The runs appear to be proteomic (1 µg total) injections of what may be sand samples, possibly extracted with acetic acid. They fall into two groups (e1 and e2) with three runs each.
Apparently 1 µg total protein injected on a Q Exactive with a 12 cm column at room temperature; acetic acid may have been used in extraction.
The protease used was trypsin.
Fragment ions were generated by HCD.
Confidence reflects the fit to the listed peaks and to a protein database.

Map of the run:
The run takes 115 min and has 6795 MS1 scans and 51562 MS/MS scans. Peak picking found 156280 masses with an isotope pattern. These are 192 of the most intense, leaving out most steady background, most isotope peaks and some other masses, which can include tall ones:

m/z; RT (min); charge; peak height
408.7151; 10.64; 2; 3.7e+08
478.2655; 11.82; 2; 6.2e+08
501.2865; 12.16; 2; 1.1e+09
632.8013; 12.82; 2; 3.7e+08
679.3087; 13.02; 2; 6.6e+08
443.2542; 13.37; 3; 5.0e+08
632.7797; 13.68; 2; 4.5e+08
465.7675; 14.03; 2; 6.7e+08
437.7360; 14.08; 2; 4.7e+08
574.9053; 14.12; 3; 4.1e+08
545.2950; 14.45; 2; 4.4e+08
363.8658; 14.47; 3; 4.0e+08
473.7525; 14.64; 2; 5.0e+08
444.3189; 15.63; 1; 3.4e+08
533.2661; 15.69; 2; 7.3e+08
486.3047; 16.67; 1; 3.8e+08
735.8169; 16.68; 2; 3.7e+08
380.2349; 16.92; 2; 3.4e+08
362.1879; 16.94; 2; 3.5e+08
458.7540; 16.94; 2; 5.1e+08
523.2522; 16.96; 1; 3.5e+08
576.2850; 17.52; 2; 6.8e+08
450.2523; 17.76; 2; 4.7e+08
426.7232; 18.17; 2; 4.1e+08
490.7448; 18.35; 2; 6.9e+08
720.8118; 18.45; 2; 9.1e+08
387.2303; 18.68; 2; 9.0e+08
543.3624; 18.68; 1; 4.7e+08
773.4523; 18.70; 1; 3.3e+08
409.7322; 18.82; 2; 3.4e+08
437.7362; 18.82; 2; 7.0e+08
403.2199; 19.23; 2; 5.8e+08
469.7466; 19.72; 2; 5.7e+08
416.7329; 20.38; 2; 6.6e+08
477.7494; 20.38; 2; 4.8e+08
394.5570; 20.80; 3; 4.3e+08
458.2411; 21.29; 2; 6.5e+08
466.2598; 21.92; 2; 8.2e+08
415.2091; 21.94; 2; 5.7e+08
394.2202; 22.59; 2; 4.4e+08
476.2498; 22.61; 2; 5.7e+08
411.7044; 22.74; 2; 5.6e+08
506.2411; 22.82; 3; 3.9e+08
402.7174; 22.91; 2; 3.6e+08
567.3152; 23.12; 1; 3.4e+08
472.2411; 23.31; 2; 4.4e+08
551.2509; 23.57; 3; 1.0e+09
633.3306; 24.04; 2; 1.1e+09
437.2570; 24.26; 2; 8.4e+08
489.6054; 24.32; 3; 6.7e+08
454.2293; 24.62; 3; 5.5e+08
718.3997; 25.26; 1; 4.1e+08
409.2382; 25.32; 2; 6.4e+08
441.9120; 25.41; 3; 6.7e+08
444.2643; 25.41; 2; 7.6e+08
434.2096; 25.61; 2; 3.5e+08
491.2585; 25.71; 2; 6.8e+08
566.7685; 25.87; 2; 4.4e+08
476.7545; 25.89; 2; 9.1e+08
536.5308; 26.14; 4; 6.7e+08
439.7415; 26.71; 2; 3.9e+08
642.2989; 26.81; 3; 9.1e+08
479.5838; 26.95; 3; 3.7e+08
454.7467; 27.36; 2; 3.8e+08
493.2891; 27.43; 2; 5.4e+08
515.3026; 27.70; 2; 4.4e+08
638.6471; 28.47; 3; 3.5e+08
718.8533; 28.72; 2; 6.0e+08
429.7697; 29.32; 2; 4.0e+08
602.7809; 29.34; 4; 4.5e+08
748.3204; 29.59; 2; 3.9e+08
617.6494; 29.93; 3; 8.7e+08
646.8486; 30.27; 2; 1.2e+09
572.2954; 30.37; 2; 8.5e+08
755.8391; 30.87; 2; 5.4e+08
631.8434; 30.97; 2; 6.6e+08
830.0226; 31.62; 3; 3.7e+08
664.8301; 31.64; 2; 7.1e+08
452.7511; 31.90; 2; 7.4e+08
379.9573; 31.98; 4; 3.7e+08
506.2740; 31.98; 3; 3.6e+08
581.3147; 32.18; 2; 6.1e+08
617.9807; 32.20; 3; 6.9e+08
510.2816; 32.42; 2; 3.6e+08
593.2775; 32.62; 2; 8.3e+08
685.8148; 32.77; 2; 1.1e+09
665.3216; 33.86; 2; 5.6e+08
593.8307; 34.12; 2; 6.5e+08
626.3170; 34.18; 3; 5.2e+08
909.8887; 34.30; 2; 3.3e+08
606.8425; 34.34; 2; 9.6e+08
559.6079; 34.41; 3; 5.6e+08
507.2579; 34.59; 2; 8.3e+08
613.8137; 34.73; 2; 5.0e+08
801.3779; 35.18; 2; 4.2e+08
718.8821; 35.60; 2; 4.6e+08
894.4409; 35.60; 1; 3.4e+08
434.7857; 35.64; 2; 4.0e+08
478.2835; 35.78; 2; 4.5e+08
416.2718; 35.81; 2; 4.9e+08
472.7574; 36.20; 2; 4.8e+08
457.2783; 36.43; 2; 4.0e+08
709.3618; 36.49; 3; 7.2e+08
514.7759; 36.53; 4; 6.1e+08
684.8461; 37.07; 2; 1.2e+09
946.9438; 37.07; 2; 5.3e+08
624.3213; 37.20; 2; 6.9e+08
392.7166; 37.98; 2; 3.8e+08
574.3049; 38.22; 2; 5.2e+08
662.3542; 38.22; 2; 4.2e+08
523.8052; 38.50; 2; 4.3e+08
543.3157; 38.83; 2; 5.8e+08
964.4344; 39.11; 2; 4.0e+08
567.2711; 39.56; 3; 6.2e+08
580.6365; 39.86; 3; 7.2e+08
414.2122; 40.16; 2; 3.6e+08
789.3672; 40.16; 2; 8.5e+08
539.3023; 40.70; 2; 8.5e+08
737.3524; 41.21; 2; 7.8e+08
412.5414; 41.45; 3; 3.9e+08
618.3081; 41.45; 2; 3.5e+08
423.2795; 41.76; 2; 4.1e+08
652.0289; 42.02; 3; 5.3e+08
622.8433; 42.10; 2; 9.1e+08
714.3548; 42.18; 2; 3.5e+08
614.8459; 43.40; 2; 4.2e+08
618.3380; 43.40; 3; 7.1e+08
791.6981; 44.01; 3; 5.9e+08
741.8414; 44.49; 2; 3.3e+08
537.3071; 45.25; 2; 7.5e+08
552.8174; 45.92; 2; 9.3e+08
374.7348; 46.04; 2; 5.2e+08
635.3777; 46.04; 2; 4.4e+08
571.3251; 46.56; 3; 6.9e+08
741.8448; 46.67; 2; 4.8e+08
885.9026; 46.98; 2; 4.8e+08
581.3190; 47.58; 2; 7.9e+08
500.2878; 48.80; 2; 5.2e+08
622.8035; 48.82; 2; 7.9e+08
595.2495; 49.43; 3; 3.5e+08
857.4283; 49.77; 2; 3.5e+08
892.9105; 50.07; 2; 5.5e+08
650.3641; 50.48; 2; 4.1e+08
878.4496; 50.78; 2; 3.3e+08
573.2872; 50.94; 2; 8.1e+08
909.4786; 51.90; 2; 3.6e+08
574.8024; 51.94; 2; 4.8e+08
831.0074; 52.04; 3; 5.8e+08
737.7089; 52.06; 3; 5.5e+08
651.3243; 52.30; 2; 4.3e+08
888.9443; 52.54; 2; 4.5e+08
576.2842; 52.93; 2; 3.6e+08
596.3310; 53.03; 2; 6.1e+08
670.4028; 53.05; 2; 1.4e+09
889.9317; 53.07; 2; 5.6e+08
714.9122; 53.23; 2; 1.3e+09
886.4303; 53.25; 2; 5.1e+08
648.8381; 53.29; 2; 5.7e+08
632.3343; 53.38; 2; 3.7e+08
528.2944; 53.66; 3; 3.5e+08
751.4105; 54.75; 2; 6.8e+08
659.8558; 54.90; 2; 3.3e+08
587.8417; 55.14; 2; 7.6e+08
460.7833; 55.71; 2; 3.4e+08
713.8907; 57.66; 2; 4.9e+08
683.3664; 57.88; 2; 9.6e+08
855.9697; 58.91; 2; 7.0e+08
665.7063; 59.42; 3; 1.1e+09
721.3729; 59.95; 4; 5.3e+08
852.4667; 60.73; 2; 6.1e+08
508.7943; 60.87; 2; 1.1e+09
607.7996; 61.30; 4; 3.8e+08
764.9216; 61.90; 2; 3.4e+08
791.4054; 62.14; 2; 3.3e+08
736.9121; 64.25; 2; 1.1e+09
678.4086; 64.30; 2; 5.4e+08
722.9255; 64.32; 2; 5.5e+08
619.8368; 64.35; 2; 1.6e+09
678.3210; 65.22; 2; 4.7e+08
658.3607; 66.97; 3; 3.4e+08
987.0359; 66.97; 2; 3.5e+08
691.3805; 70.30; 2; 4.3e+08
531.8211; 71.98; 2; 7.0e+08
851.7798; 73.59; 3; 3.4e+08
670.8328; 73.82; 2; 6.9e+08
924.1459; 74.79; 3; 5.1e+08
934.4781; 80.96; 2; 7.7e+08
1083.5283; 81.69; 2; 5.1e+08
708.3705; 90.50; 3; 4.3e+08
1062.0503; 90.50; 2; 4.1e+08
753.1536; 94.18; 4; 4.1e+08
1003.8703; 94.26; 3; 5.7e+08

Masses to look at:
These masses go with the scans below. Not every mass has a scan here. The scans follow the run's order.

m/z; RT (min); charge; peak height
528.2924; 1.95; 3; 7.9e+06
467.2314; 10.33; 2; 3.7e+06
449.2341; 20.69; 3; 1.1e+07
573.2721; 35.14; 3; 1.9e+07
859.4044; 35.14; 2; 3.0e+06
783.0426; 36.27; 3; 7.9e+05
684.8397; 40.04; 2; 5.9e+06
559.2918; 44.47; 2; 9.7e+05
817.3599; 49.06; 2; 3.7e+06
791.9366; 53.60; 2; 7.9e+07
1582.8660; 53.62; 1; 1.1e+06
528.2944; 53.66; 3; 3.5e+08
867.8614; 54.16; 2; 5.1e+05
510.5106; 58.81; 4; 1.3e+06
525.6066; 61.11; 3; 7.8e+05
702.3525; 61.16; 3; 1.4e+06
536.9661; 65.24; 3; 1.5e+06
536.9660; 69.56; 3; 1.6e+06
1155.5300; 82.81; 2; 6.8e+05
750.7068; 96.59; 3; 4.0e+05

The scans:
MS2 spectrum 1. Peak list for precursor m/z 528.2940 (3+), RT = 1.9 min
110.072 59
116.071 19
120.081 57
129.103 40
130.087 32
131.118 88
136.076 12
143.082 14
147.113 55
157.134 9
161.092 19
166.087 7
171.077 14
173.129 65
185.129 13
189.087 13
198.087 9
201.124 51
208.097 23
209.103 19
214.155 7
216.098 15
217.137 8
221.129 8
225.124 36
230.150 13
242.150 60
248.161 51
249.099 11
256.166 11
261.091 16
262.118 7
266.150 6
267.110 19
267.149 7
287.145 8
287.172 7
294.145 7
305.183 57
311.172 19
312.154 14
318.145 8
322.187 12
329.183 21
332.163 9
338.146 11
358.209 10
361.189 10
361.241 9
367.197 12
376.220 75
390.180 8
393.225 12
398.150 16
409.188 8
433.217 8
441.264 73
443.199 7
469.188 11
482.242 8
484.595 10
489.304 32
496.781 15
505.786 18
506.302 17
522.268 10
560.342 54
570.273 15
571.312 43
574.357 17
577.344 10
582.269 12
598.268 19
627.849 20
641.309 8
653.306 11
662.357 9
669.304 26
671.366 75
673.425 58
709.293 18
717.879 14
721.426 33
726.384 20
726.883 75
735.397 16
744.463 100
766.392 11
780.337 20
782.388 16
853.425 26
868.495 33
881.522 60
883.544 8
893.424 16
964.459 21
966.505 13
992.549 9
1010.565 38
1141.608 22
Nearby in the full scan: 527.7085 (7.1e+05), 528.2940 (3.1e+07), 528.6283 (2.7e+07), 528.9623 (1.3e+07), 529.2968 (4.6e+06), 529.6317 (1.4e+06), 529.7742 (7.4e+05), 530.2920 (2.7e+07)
Peak annotations: y1 +K (147.11) | y2 +T (248.16) | y3 +G (305.18) | y4 +A (376.22) | y5 +I (489.30) | y6 +A (560.34) | y7 +L (673.43) | y8 +A (744.46) | y9 +H (881.52) | y9^2+ (441.26) | y10 +E (1010.57) | y10^2+ (505.79) | y11 +M (1141.61) | y11^2+ (571.31) | y12^2+ +L (627.85) | y13^2+ +S (671.37) | y14^2+ +Q (735.40) | b2 +IQ (242.15) | b3 +S (329.18) | y1-18 (129.10) | y1-17 (130.09) | y2-18 (230.15) | y2-17^2+ (116.07) | y3-18 (287.17) | y4-18 (358.21) | y10-18 (992.55) | y10-18^2+ (496.78) | y13-18^2+ (662.36) | y14-18^2+ (726.38) | y14-17^2+ (726.88) | b2-17 (225.12) | b3-18 (311.17) | b3-17 (312.15) | b8-17 (893.42) | a2 (214.16) | int AL-28 (157.13) | int SL-28 (173.13) | int AL (185.13) | int QS-18 (198.09) | int SL (201.12) | int HA (209.10) | int QS (216.10) | int EH-18 (249.10) | int ALA (256.17) | int ME (261.09) | int EH (267.11) | int HAL (322.19) | int SLM (332.16) | int EHA (338.15) | int HALA (393.23) | int MEH (398.15) | int MEHA (469.19) | immonium H (110.07)
Assignment: IQSLMEHALAIAGTK
Reliability: confident
Alternatives: nothing close

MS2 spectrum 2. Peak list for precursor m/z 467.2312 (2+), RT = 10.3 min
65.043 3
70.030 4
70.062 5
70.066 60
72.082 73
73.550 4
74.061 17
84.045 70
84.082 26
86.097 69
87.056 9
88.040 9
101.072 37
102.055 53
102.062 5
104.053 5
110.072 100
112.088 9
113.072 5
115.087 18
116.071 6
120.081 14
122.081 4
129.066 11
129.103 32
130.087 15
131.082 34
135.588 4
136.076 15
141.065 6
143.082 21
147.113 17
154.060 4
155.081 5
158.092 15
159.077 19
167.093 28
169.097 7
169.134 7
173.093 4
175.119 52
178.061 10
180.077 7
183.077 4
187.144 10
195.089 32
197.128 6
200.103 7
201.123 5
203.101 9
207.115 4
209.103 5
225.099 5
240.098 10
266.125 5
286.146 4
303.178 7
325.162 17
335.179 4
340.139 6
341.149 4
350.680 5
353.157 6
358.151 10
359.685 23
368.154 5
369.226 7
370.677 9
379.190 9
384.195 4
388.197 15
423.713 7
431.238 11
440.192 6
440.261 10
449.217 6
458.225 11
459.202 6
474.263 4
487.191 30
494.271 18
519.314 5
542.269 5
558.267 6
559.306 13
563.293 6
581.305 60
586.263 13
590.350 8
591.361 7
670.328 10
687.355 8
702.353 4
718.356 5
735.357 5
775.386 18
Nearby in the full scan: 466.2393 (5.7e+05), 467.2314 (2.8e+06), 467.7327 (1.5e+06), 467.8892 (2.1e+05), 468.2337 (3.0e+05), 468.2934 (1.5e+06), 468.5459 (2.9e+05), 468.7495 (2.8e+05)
Peak annotations: y1 +R (175.12) | y4 +FAT (494.27) | y5 +S (581.31) | y6^2+ +H (359.69) | y7 +G (775.39) | y7^2+ (388.20) | y8^2+ +A (423.71) | b2 +SA (159.08) | b4 +GH (353.16) | b5 +S (440.19) | y1-17 (158.09) | y5-18 (563.29) | y6-18^2+ (350.68) | y7-18^2+ (379.19) | b2-18 (141.07) | a2 (131.08) | a4 (325.16) | precursor-18^2+ (458.23) | int AGH (266.13) | immonium T (74.06) | immonium H (110.07) | immonium R-17 (112.09) | immonium F (120.08)
Assignment: SAGHSFATR
Reliability: confident
Alternatives: nothing close

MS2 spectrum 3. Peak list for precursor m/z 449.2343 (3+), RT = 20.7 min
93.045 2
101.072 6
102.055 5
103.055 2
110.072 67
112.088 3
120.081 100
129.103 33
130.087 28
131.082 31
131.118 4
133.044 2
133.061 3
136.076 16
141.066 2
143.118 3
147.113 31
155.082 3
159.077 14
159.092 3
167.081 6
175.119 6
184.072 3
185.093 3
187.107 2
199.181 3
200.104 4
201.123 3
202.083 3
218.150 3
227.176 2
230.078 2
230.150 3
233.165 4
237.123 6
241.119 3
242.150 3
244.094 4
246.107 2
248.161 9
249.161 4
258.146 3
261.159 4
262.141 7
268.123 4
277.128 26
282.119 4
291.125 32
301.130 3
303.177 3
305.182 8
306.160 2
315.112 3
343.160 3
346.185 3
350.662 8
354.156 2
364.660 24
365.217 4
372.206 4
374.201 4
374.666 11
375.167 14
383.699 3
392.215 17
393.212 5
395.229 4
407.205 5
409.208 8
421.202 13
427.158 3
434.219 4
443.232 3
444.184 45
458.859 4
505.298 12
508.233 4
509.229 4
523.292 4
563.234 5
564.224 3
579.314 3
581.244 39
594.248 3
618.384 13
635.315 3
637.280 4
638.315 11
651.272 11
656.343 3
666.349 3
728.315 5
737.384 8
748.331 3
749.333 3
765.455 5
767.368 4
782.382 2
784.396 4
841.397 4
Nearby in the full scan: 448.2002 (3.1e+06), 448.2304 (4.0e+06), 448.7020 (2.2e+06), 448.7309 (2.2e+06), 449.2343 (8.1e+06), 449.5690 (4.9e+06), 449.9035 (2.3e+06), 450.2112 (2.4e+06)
Peak annotations: y1 +K (147.11) | y2 +T (248.16) | y3 +G (305.18) | y4 +S (392.22) | y5 +I (505.30) | y6 +L (618.38) | y7 +F (765.46) | b4 (444.18) | b5 +H (581.24) | b5^2+ (291.13) | b6 +F (728.32) | b6^2+ (364.66) | b7 +L (841.40) | b7^2+ (421.20) | y1-18 (129.10) | y1-17 (130.09) | y2-18 (230.15) | y4-18 (374.20) | b4-17 (427.16) | b5-18 (563.23) | b5-18^2+ (282.12) | precursor-18^3+ (443.23) | int GT-28 (131.08) | int GT-18 (141.07) | int GT (159.08) | int LI-28 (199.18) | int IS (201.12) | int LI (227.18) | int FL-28 (233.17) | int SGT (246.11) | int ISG (258.15) | int FL (261.16) | immonium H (110.07) | immonium R-17 (112.09) | immonium F (120.08)
Assignment: RDGDHFLISGTK
Reliability: confident
Alternatives: nothing close
Another precursor seems to contribute: FPGC[Carbamidomethyl]MAGR, charge 2, m/z 448.20; its peaks: y1 (175.12) | y3 (303.18) | y4 (434.22) | y5 (594.25) | y6 (651.27)

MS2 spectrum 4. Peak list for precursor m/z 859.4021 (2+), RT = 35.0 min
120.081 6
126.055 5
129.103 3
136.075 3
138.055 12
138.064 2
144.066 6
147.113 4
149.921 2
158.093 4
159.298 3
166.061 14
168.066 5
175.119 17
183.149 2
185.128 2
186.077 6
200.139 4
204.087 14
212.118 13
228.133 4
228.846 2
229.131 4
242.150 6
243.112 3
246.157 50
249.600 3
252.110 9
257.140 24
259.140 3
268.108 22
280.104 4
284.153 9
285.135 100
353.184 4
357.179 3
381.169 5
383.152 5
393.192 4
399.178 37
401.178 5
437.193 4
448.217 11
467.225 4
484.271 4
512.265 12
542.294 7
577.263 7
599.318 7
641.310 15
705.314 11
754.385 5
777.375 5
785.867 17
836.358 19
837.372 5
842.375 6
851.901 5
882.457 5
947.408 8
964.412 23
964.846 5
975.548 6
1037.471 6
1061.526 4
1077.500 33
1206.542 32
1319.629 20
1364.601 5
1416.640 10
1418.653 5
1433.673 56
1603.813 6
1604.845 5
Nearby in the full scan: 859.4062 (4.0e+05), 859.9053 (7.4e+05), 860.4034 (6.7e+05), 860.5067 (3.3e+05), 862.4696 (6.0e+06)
Peak annotations: y1 +R (175.12) | y2 +A (246.16) | y4 +SD (448.22) | y5 +E (577.26) | y6 +Q (705.31) | y7 +M (836.36) | y8 +Q (964.41) | y9 +L (1077.50) | y10 +E (1206.54) | y11 +L (1319.63) | y12 +N (1433.67) | y13^2+ +H (785.87) | b2 +FH (285.14) | b3 +N (399.18) | b4 +L (512.27) | b5 +E (641.31) | b6 +L (754.39) | b7 +Q (882.46) | y1-17 (158.09) | y2-17 (229.13) | y12-17 (1416.64) | b3-18 (381.17) | a2 (257.14) | a4 (484.27) | int NL-28 (200.14) | int NL (228.13) | int LQ (242.15) | int HN (252.11) | int NLE (357.18) | immonium F (120.08)
Assignment: FHNLELQMQESDAR
Reliability: confident
Alternatives: nothing close

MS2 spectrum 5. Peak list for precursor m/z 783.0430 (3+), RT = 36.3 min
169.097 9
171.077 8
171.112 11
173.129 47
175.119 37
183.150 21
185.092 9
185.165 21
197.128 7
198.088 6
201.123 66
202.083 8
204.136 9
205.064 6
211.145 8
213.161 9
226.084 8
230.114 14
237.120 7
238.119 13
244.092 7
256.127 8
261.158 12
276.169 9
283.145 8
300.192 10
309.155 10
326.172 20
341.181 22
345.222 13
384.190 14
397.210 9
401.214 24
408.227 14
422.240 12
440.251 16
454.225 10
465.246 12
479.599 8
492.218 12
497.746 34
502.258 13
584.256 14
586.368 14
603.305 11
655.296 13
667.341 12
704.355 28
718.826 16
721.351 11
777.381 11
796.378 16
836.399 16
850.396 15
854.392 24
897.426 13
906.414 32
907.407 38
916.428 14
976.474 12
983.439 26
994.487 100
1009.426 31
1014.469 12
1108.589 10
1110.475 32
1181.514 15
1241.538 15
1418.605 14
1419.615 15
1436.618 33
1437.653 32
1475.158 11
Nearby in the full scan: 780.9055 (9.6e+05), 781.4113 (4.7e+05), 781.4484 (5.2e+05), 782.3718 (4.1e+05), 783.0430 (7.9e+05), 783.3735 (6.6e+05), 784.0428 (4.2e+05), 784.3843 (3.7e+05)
Peak annotations: y1 +R (175.12) | y3 +PE (401.21) | y4 +T (502.26) | y5 +T (603.31) | y6 +T (704.36) | y8 +SD (906.41) | y9 +C (1009.43) | y10 +T (1110.48) | y11 +A (1181.51) | y14 +PGT (1436.62) | y14^2+ (718.83) | b2 +TV (201.12) | b3 +V (300.19) | y3-17 (384.19) | y14-18 (1418.61) | y14-17 (1419.62) | b5-18 (440.25) | a2 (173.13) | int GTA (230.11) | int SAP-18 (238.12) | int DGA (244.09) | int SAP (256.13) | int PID (326.17) | int APID (397.21)
Assignment: TVVSAPIDGAPGTATCSDTTTPER
Reliability: confident
Alternatives: nothing close

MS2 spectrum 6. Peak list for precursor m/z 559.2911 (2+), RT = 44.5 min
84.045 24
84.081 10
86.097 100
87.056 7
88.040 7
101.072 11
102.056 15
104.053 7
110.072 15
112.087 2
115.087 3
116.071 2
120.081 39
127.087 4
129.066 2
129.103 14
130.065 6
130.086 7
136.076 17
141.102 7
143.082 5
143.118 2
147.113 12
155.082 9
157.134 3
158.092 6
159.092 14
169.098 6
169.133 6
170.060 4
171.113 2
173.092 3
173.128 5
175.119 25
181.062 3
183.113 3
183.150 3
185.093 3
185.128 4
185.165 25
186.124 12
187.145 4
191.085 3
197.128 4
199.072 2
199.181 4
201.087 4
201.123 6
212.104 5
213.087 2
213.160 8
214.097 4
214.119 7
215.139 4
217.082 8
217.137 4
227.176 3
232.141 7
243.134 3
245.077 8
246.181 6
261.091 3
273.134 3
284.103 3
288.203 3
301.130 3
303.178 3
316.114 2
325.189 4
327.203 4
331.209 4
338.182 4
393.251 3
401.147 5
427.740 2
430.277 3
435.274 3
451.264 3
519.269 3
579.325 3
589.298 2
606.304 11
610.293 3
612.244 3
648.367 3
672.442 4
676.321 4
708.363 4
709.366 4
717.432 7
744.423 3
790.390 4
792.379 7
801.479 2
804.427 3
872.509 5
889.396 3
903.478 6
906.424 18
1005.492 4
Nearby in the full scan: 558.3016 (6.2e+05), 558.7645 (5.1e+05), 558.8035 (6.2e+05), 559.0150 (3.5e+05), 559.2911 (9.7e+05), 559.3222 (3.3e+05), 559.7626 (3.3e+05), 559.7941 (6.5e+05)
Peak annotations: y1 +K (147.11) | y2 +V (246.18) | y3 +F (393.25) | y6 +PNI (717.43) | b2 +PG (155.08) | b4 +MD (401.15) | b6 +PN (612.24) | y1-18 (129.10) | y1-17 (130.09) | a2 (127.09) | int PNI (325.19) | immonium K-17 (84.08) | immonium L/I (86.10) | immonium N (87.06) | immonium D (88.04) | immonium M (104.05) | immonium F (120.08)
Assignment: PGMDPNIFVK
Reliability: likely
Alternatives: nothing close

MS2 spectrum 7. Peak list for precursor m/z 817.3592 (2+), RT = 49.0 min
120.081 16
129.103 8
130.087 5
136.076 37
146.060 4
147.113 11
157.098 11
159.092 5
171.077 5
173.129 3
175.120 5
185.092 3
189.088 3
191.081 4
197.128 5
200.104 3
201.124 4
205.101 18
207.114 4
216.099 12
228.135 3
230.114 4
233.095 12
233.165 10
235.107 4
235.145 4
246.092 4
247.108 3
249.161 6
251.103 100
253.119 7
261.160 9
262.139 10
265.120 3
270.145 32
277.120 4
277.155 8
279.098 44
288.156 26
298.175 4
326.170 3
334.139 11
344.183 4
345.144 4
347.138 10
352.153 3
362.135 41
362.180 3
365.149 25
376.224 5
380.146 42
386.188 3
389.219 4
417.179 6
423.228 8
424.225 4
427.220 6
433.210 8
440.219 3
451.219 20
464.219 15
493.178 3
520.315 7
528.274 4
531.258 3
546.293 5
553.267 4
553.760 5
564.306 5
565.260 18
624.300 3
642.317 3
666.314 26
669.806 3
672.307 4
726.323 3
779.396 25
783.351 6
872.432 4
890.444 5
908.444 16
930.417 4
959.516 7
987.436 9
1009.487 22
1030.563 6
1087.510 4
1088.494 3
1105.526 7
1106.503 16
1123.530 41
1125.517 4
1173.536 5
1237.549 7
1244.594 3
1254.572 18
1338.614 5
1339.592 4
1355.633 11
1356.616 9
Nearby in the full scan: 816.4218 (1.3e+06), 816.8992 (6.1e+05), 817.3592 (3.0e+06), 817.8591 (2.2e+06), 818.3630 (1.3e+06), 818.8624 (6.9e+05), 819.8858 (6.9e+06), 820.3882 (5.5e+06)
Peak annotations: y1 +K (147.11) | y2 +D (262.14) | y3 +C (365.15) | y4 +V (464.22) | y5 +T (565.26) | y6 +T (666.31) | y7 +L (779.40) | y8 +E (908.44) | y9 +T (1009.49) | y10 +N (1123.53) | y11 +M (1254.57) | b2 +DY (279.10) | b3 +T (380.15) | y1-18 (129.10) | y1-17 (130.09) | y3-18 (347.14) | y10-18 (1105.53) | y10-17 (1106.50) | y10-18^2+ (553.27) | y10-17^2+ (553.76) | y11-17 (1237.55) | y12-17^2+ (669.81) | b3-18 (362.14) | b4-18 (493.18) | a2 (251.10) | a3 (352.15) | int TV-28 (173.13) | int TV (201.12) | int TM-28 (205.10) | int NT (216.10) | int TM (233.10) | int MN (246.09) | int YT-18 (247.11) | int YT (265.12) | int TEL-18 (326.17) | int TEL (344.18) | int NTE (345.14) | immonium Y (136.08)
Assignment: DYTMNTELTTVCDK
Reliability: confident
Alternatives: nothing close

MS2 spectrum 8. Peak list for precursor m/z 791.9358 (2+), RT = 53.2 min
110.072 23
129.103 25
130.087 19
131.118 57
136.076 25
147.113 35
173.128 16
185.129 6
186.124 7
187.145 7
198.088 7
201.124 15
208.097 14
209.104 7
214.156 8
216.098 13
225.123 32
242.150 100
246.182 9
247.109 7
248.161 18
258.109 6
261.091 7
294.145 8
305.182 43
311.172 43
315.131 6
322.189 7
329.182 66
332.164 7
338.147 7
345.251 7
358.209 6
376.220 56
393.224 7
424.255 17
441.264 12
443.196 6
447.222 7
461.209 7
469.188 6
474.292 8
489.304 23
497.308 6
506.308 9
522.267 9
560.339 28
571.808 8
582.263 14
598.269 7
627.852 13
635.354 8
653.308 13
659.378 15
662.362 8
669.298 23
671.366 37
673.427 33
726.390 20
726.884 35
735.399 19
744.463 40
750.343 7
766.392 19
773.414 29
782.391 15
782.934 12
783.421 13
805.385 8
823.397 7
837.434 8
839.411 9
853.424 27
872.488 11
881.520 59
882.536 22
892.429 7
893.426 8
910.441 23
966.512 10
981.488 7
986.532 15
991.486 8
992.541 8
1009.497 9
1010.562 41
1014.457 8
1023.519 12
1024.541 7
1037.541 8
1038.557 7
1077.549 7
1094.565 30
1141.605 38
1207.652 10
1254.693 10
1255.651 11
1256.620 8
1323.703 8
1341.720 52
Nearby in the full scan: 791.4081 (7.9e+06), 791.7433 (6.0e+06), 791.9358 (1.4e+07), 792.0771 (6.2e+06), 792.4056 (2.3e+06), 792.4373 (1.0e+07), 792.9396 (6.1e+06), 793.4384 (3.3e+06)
The same neutral mass as scan 1, in a different charge state, but 51 min later. Recurring here: that scan's y8, y9, y9^2+, y10, y11, y12^2+, y13^2+ and y14^2+.
Peak annotations: y1 +K (147.11) | y2 +T (248.16) | y3 +G (305.18) | y4 +A (376.22) | y5 +I (489.30) | y6 +A (560.34) | y7 +L (673.43) | y8 +A (744.46) | y9 +H (881.52) | y9^2+ (441.26) | y10 +E (1010.56) | y11 +M (1141.61) | y12 +L (1254.69) | y12^2+ (627.85) | y13 +S (1341.72) | y13^2+ (671.37) | y14^2+ +Q (735.40) | b2 +IQ (242.15) | b3 +S (329.18) | b7 (839.41) | b8 +A (910.44) | b10 +LA (1094.57) | b11 +I (1207.65) | y1-18 (129.10) | y1-17 (130.09) | y4-18 (358.21) | y13-18 (1323.70) | y13-18^2+ (662.36) | y14-18^2+ (726.39) | y14-17^2+ (726.88) | b2-17 (225.12) | b3-18 (311.17) | b4-18 (424.26) | b8-18 (892.43) | b8-17 (893.43) | b10-17 (1077.55) | a2 (214.16) | precursor-18^2+ (782.93) | precursor-17^2+ (783.42) | int SL-28 (173.13) | int AL (185.13) | int QS-18 (198.09) | int SL (201.12) | int HA (209.10) | int QS (216.10) | int ME (261.09) | int HAL (322.19) | int SLM (332.16) | int EHA (338.15) | int HALA (393.22) | int SLME (461.21) | int MEHA (469.19) | immonium H (110.07)
Assignment: IQSLMEHALAIAGTK
Reliability: confident
Alternatives: nothing close

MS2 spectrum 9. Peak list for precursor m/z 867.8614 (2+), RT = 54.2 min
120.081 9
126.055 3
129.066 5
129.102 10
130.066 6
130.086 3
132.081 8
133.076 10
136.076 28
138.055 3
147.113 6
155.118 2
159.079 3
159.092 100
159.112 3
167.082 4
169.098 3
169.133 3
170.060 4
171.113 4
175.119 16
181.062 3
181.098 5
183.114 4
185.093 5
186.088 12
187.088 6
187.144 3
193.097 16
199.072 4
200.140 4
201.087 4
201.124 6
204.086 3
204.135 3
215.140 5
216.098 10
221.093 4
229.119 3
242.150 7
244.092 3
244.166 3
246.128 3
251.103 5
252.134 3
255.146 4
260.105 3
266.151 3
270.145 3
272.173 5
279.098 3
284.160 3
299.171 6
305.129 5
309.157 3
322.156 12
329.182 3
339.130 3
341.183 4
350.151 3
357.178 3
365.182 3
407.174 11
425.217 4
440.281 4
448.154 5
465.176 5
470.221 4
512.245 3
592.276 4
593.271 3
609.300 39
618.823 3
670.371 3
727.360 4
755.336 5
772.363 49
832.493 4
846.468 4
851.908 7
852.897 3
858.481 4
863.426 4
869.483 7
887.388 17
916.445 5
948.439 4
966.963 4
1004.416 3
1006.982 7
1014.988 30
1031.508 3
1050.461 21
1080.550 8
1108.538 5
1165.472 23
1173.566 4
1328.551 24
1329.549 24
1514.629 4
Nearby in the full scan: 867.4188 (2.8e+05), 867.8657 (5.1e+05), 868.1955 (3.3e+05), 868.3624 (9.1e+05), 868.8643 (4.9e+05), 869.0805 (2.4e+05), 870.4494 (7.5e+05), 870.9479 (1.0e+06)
Peak annotations: y1 +R (175.12) | y3 +SY (425.22) | y4 +S (512.25) | y5 +P (609.30) | y6 +Y (772.36) | y7 +D (887.39) | y8 +Y (1050.46) | y9 +D (1165.47) | y10 +Y (1328.55) | y11 +W (1514.63) | b2 +GY (221.09) | b3 +W (407.17) | y5-17 (592.28) | y6-17 (755.34) | a2 (193.10) | int PS-18 (167.08) | int PS (185.09) | int SY (251.10) | int YD (279.10) | int YW-28 (322.16) | int YW (350.15) | int WYD (465.18) | immonium Y (136.08) | immonium W (159.09) | y10 isotope (1329.55)
Assignment: GYWYDYDYPSSYR
Reliability: confident
Alternatives: nothing close

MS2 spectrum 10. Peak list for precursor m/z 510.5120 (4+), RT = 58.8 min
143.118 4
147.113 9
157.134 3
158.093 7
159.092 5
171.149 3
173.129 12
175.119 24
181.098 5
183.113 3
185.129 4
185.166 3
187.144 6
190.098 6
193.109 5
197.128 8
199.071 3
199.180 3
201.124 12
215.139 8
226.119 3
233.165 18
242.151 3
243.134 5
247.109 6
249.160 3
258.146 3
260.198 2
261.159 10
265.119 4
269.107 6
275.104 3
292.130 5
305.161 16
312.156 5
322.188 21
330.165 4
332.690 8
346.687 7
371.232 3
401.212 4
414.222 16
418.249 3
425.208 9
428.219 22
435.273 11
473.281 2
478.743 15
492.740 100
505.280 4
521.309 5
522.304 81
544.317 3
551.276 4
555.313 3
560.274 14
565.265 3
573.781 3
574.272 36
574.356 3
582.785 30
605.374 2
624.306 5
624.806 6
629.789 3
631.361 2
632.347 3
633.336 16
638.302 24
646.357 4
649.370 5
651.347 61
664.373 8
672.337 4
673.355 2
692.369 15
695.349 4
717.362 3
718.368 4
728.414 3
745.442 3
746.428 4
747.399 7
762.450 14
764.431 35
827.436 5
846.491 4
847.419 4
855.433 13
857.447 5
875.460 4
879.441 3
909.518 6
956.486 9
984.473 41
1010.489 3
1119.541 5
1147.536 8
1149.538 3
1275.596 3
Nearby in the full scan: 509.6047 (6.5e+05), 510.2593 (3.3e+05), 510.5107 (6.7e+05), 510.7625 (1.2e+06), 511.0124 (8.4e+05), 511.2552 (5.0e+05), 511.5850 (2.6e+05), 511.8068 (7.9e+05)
Peak annotations: y1 +R (175.12) | y2 +F (322.19) | y3 +L (435.27) | y4 +S (522.30) | y5 +E (651.35) | y6 +L (764.43) | b2 +HM (269.11) | b3 +R (425.21) | b6 +PGL (692.37) | b6^2+ (346.69) | b7 +Y (855.43) | b7^2+ (428.22) | b8 +E (984.47) | b8^2+ (492.74) | b9 +Y (1147.54) | b9^2+ (574.27) | b10 +Q (1275.60) | b10^2+ (638.30) | y1-17 (158.09) | y2-17 (305.16) | y3-17 (418.25) | y4-17 (505.28) | y5-18 (633.34) | y6-17 (747.40) | y7-17 (875.46) | b9-18^2+ (565.27) | b10-17^2+ (629.79) | a6 (664.37) | a7 (827.44) | a9 (1119.54) | int SL-28 (173.13) | int SL-18 (183.11) | int SL (201.12) | int LE-28 (215.14) | int LF-28 (233.17) | int QL (242.15) | int LE (243.13) | int LF (261.16) | int YQ (292.13) | int LES-18 (312.16) | int LES (330.17) | int PGLYE (560.27)
Assignment: HMRPGLYEYQLESLFR
Reliability: confident
Alternatives: nothing close

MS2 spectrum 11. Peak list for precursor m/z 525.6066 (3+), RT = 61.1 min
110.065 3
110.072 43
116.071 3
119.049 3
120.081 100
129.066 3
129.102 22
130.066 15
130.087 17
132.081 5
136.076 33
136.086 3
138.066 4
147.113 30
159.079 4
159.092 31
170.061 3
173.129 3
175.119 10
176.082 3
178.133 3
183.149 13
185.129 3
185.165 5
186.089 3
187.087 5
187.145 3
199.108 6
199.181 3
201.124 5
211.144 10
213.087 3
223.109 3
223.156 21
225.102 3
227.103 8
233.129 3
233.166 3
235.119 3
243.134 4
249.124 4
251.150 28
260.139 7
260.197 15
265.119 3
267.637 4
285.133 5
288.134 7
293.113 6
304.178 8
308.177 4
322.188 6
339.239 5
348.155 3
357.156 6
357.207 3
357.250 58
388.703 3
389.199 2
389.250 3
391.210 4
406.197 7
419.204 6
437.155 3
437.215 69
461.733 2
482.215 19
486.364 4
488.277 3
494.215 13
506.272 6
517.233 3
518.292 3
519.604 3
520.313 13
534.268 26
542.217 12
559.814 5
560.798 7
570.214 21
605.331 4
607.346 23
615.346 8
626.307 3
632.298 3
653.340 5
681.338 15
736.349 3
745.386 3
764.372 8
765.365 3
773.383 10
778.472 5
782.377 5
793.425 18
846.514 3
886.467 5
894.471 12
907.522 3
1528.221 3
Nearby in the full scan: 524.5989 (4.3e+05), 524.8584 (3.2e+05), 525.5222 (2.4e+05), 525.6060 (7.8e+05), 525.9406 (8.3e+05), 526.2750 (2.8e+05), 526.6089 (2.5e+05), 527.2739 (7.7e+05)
Peak annotations: y1 +K (147.11) | y2 +L (260.20) | y3 +P (357.25) | y4 +Y (520.31) | y5 +S (607.35) | y5^2+ (304.18) | y6 +W (793.43) | y7 +T (894.47) | b2 +HL (251.15) | b3 +A (322.19) | b4 +D (437.22) | b5 +P (534.27) | b5^2+ (267.64) | b6 +F (681.34) | b7 +T (782.38) | y1-18 (129.10) | y1-17 (130.09) | y3-18 (339.24) | y6-17^2+ (388.70) | y9-18^2+ (560.80) | b4-18 (419.20) | b7-18 (764.37) | a2 (223.16) | a5 (506.27) | a6 (653.34) | precursor-18^3+ (519.60) | int PL-28 (183.15) | int LA (185.13) | int PL (211.14) | int DP (213.09) | int FT (249.12) | int TW-28 (260.14) | int TW (288.13) | int SYP (348.16) | immonium H (110.07) | immonium F (120.08) | immonium Y (136.08) | immonium W (159.09)
Assignment: HLADPFTWSYPLK
Reliability: confident
Alternatives: nothing close

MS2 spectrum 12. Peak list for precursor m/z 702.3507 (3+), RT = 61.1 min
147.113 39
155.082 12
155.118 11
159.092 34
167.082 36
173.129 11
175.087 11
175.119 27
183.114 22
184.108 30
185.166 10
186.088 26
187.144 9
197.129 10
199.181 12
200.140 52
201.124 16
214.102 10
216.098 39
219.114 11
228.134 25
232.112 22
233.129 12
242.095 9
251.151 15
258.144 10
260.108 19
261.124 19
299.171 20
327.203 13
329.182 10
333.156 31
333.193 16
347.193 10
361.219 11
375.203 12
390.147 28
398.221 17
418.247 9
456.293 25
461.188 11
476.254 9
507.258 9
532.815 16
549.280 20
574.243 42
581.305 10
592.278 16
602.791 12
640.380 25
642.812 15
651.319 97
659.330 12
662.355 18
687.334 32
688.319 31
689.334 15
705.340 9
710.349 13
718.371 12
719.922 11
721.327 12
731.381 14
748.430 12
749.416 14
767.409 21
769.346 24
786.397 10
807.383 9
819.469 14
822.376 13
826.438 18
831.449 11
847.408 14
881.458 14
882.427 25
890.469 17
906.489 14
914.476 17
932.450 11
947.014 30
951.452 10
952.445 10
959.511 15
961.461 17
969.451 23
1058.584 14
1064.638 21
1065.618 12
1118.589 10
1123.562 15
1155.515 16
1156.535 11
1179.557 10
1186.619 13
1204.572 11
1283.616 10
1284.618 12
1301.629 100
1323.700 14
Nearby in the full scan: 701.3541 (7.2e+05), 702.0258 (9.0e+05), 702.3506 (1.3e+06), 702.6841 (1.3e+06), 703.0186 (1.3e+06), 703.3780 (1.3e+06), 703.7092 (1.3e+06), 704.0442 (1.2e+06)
Peak annotations: y1 +K (147.11) | y2 +W (333.19) | y4 +TF (581.31) | y5 +E (710.35) | y6 +H (847.41) | y7 +N (961.46) | y10 +GSV (1204.57) | y10^2+ (602.79) | y11 +P (1301.63) | y11^2+ (651.32) | b2 +QM (260.11) | b6 (705.34) | y11-18 (1283.62) | y11-17 (1284.62) | y11-17^2+ (642.81) | y16-18^2+ (914.48) | b2-18 (242.10) | b3-17 (390.15) | b4-17 (461.19) | b5-18 (574.24) | b6-18 (687.33) | b6-17 (688.32) | b7-18 (786.40) | b13-18^2+ (689.33) | a2 (232.11) | int ANL (299.17) | int NLV (327.20) | int FAN (333.16) | immonium W (159.09)
Assignment: QMFANLVPGSVNHETFWK
Reliability: confident
Alternatives: nothing close

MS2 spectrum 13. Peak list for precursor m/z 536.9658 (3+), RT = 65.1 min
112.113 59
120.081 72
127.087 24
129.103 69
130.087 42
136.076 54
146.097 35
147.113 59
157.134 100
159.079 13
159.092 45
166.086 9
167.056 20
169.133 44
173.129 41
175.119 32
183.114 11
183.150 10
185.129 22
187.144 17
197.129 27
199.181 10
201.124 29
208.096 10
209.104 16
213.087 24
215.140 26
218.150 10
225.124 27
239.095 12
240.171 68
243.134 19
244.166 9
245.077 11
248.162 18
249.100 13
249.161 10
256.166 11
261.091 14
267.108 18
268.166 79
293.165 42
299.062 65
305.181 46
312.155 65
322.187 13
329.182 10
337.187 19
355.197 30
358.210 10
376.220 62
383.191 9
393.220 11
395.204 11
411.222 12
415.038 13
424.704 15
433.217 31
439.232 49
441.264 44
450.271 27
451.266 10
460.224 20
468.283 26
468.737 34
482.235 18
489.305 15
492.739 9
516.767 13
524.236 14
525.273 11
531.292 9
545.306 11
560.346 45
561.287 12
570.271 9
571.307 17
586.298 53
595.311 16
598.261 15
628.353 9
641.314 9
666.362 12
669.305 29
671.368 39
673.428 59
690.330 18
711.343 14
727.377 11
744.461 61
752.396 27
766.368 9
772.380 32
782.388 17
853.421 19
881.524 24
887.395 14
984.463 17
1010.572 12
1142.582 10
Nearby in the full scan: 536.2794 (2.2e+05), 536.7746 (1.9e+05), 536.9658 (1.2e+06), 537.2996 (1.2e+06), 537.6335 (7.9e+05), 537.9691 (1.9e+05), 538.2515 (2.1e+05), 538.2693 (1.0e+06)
Compared with scan 1, the neutral mass is about 26.02 Da heavier. Recurring here: scan 1's y6, y7, y8, y9, y9^2+, y10, y11^2+ and y13^2+. Moved by the same mass: that scan's b2 to 268.17, b3 to 355.20.
Peak annotations: y1 +K (147.11) | y2 +T (248.16) | y3 +G (305.18) | y4 +A (376.22) | y5 +I (489.31) | y6 +A (560.35) | y7 +L (673.43) | y8 +A (744.46) | y9 +H (881.52) | y9^2+ (441.26) | y10 +E (1010.57) | y11^2+ +M (571.31) | y13^2+ +SL (671.37) | b2 +[Delta:H(2)C(2)]-IQ (268.17) | b3 +S (355.20) | b4 +L (468.28) | b7^2+ +MEH (433.22) | b8^2+ +A (468.74) | b9^2+ +L (525.27) | y1-18 (129.10) | y1-17 (130.09) | y4-18 (358.21) | b3-18 (337.19) | b4-18 (450.27) | b6-17 (711.34) | b7-17^2+ (424.70) | b8-17^2+ (460.22) | b9-17^2+ (516.77) | a1 (112.11) | a2 (240.17) | precursor-17^3+ (531.29) | int ALA (256.17) | int HAL (322.19) | int QSL (329.18)
Assignment: [Delta:H(2)C(2)]-IQSLMEHALAIAGTK
Reliability: probable
Alternatives: nothing close

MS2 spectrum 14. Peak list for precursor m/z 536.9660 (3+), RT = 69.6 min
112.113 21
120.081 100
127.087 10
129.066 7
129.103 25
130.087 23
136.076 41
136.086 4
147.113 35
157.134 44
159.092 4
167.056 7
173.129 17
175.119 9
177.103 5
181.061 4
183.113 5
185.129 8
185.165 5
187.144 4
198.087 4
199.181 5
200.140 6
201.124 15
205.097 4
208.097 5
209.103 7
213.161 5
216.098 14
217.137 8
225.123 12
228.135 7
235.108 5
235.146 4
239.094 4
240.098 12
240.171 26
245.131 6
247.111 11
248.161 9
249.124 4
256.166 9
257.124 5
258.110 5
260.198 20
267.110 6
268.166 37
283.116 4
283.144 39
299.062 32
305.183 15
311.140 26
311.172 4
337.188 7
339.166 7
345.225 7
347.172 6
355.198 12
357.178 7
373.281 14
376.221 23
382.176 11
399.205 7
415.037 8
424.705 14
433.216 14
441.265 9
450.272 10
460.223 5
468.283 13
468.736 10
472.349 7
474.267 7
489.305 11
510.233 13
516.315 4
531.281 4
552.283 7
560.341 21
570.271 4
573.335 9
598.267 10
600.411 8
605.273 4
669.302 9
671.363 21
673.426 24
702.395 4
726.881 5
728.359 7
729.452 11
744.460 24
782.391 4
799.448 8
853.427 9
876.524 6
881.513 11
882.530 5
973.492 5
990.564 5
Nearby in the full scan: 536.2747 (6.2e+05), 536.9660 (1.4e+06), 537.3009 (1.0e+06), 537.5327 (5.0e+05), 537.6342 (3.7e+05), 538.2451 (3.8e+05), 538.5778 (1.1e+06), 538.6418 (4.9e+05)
Same precursor as scan 13, but 4 min later. Recurring here: that scan's y4, y5, y6, y7, y8, y9, y9^2+ and y13^2+.
Peak annotations: y1 +K (147.11) | y2 +T (248.16) | y3 +G (305.18) | y4 +A (376.22) | y5 +I (489.31) | y6 +A (560.34) | y7 +L (673.43) | y8 +A (744.46) | y9 +H (881.51) | y9^2+ (441.27) | y13^2+ (671.36) | b2 +[Delta:H(2)C(2)]-IQ (268.17) | b3 +S (355.20) | b4 +L (468.28) | b6 +ME (728.36) | b7^2+ +H (433.22) | b8^2+ +A (468.74) | y1-18 (129.10) | y1-17 (130.09) | y14-17^2+ (726.88) | b3-18 (337.19) | b4-18 (450.27) | b7-17^2+ (424.71) | b8-17^2+ (460.22) | b10-17^2+ (552.28) | a1 (112.11) | a2 (240.17) | int ALA (256.17)
Assignment: [Delta:H(2)C(2)]-IQSLMEHALAIAGTK
Reliability: probable
Alternatives: nothing close

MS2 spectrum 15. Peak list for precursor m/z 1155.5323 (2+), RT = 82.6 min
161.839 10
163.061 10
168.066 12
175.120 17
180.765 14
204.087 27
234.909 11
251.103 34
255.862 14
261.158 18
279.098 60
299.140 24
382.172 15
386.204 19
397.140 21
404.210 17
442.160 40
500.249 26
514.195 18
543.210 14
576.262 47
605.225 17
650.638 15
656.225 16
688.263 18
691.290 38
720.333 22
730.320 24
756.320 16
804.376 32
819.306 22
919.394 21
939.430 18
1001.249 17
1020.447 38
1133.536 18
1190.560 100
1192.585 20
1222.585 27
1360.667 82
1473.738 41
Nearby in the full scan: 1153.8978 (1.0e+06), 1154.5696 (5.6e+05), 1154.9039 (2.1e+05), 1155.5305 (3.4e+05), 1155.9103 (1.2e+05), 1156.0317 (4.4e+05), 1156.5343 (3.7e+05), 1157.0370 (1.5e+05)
Peak annotations: y3 +EQK (404.21) | y5 +GD (576.26) | y6 +D (691.29) | y7 +L (804.38) | y8 +D (919.39) | y9 +T (1020.45) | y10 +L (1133.54) | y11 +G (1190.56) | y13 +GL (1360.67) | y14 +L (1473.74) | b2 +DY (279.10) | b3 +Y (442.16) | b4 +Y (605.23) | y3-18 (386.20) | b5-18 (688.26) | b6-18 (819.31) | a2 (251.10)
Assignment: DYYYTMLGLGLTDLDGDEQK
Reliability: confident
Alternatives: nothing close

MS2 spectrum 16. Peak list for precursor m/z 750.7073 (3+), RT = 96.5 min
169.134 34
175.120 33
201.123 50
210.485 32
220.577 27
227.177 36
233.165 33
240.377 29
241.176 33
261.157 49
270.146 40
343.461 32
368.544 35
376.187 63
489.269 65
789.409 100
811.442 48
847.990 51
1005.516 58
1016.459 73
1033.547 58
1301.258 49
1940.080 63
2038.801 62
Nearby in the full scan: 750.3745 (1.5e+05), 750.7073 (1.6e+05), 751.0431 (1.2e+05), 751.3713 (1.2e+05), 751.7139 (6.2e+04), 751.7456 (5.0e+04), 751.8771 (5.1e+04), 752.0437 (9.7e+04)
Peak annotations: y2 +NK (261.16) | y3 +D (376.19) | y4 +I (489.27) | y7 +NSV (789.41) | y9 +MI (1033.55) | b10 (1016.46)
Assignment: DGLNETDSALVTMINSVIDNK as its M+1 isotope
Reliability: probable
Alternatives: nothing close

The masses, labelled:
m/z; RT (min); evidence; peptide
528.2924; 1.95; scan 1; IQSLMEHALAIAGTK
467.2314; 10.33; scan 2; SAGHSFATR
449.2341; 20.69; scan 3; RDGDHFLISGTK
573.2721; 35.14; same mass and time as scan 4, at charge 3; FHNLELQMQESDAR
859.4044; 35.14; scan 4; FHNLELQMQESDAR
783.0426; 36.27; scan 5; TVVSAPIDGAPGTATCSDTTTPER
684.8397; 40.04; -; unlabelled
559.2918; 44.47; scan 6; PGMDPNIFVK (uncertain)
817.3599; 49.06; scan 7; DYTMNTELTTVCDK
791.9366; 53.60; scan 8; IQSLMEHALAIAGTK
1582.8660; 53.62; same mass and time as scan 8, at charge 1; IQSLMEHALAIAGTK
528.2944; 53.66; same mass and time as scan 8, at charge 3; IQSLMEHALAIAGTK
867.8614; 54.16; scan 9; GYWYDYDYPSSYR
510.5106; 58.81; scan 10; HMRPGLYEYQLESLFR
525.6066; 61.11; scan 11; HLADPFTWSYPLK
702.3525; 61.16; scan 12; QMFANLVPGSVNHETFWK
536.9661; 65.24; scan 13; [Delta:H(2)C(2)]-IQSLMEHALAIAGTK
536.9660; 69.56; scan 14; [Delta:H(2)C(2)]-IQSLMEHALAIAGTK
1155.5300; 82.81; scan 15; DYYYTMLGLGLTDLDGDEQK
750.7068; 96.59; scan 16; DGLNETDSALVTMINSVIDNK as its M+1 isotope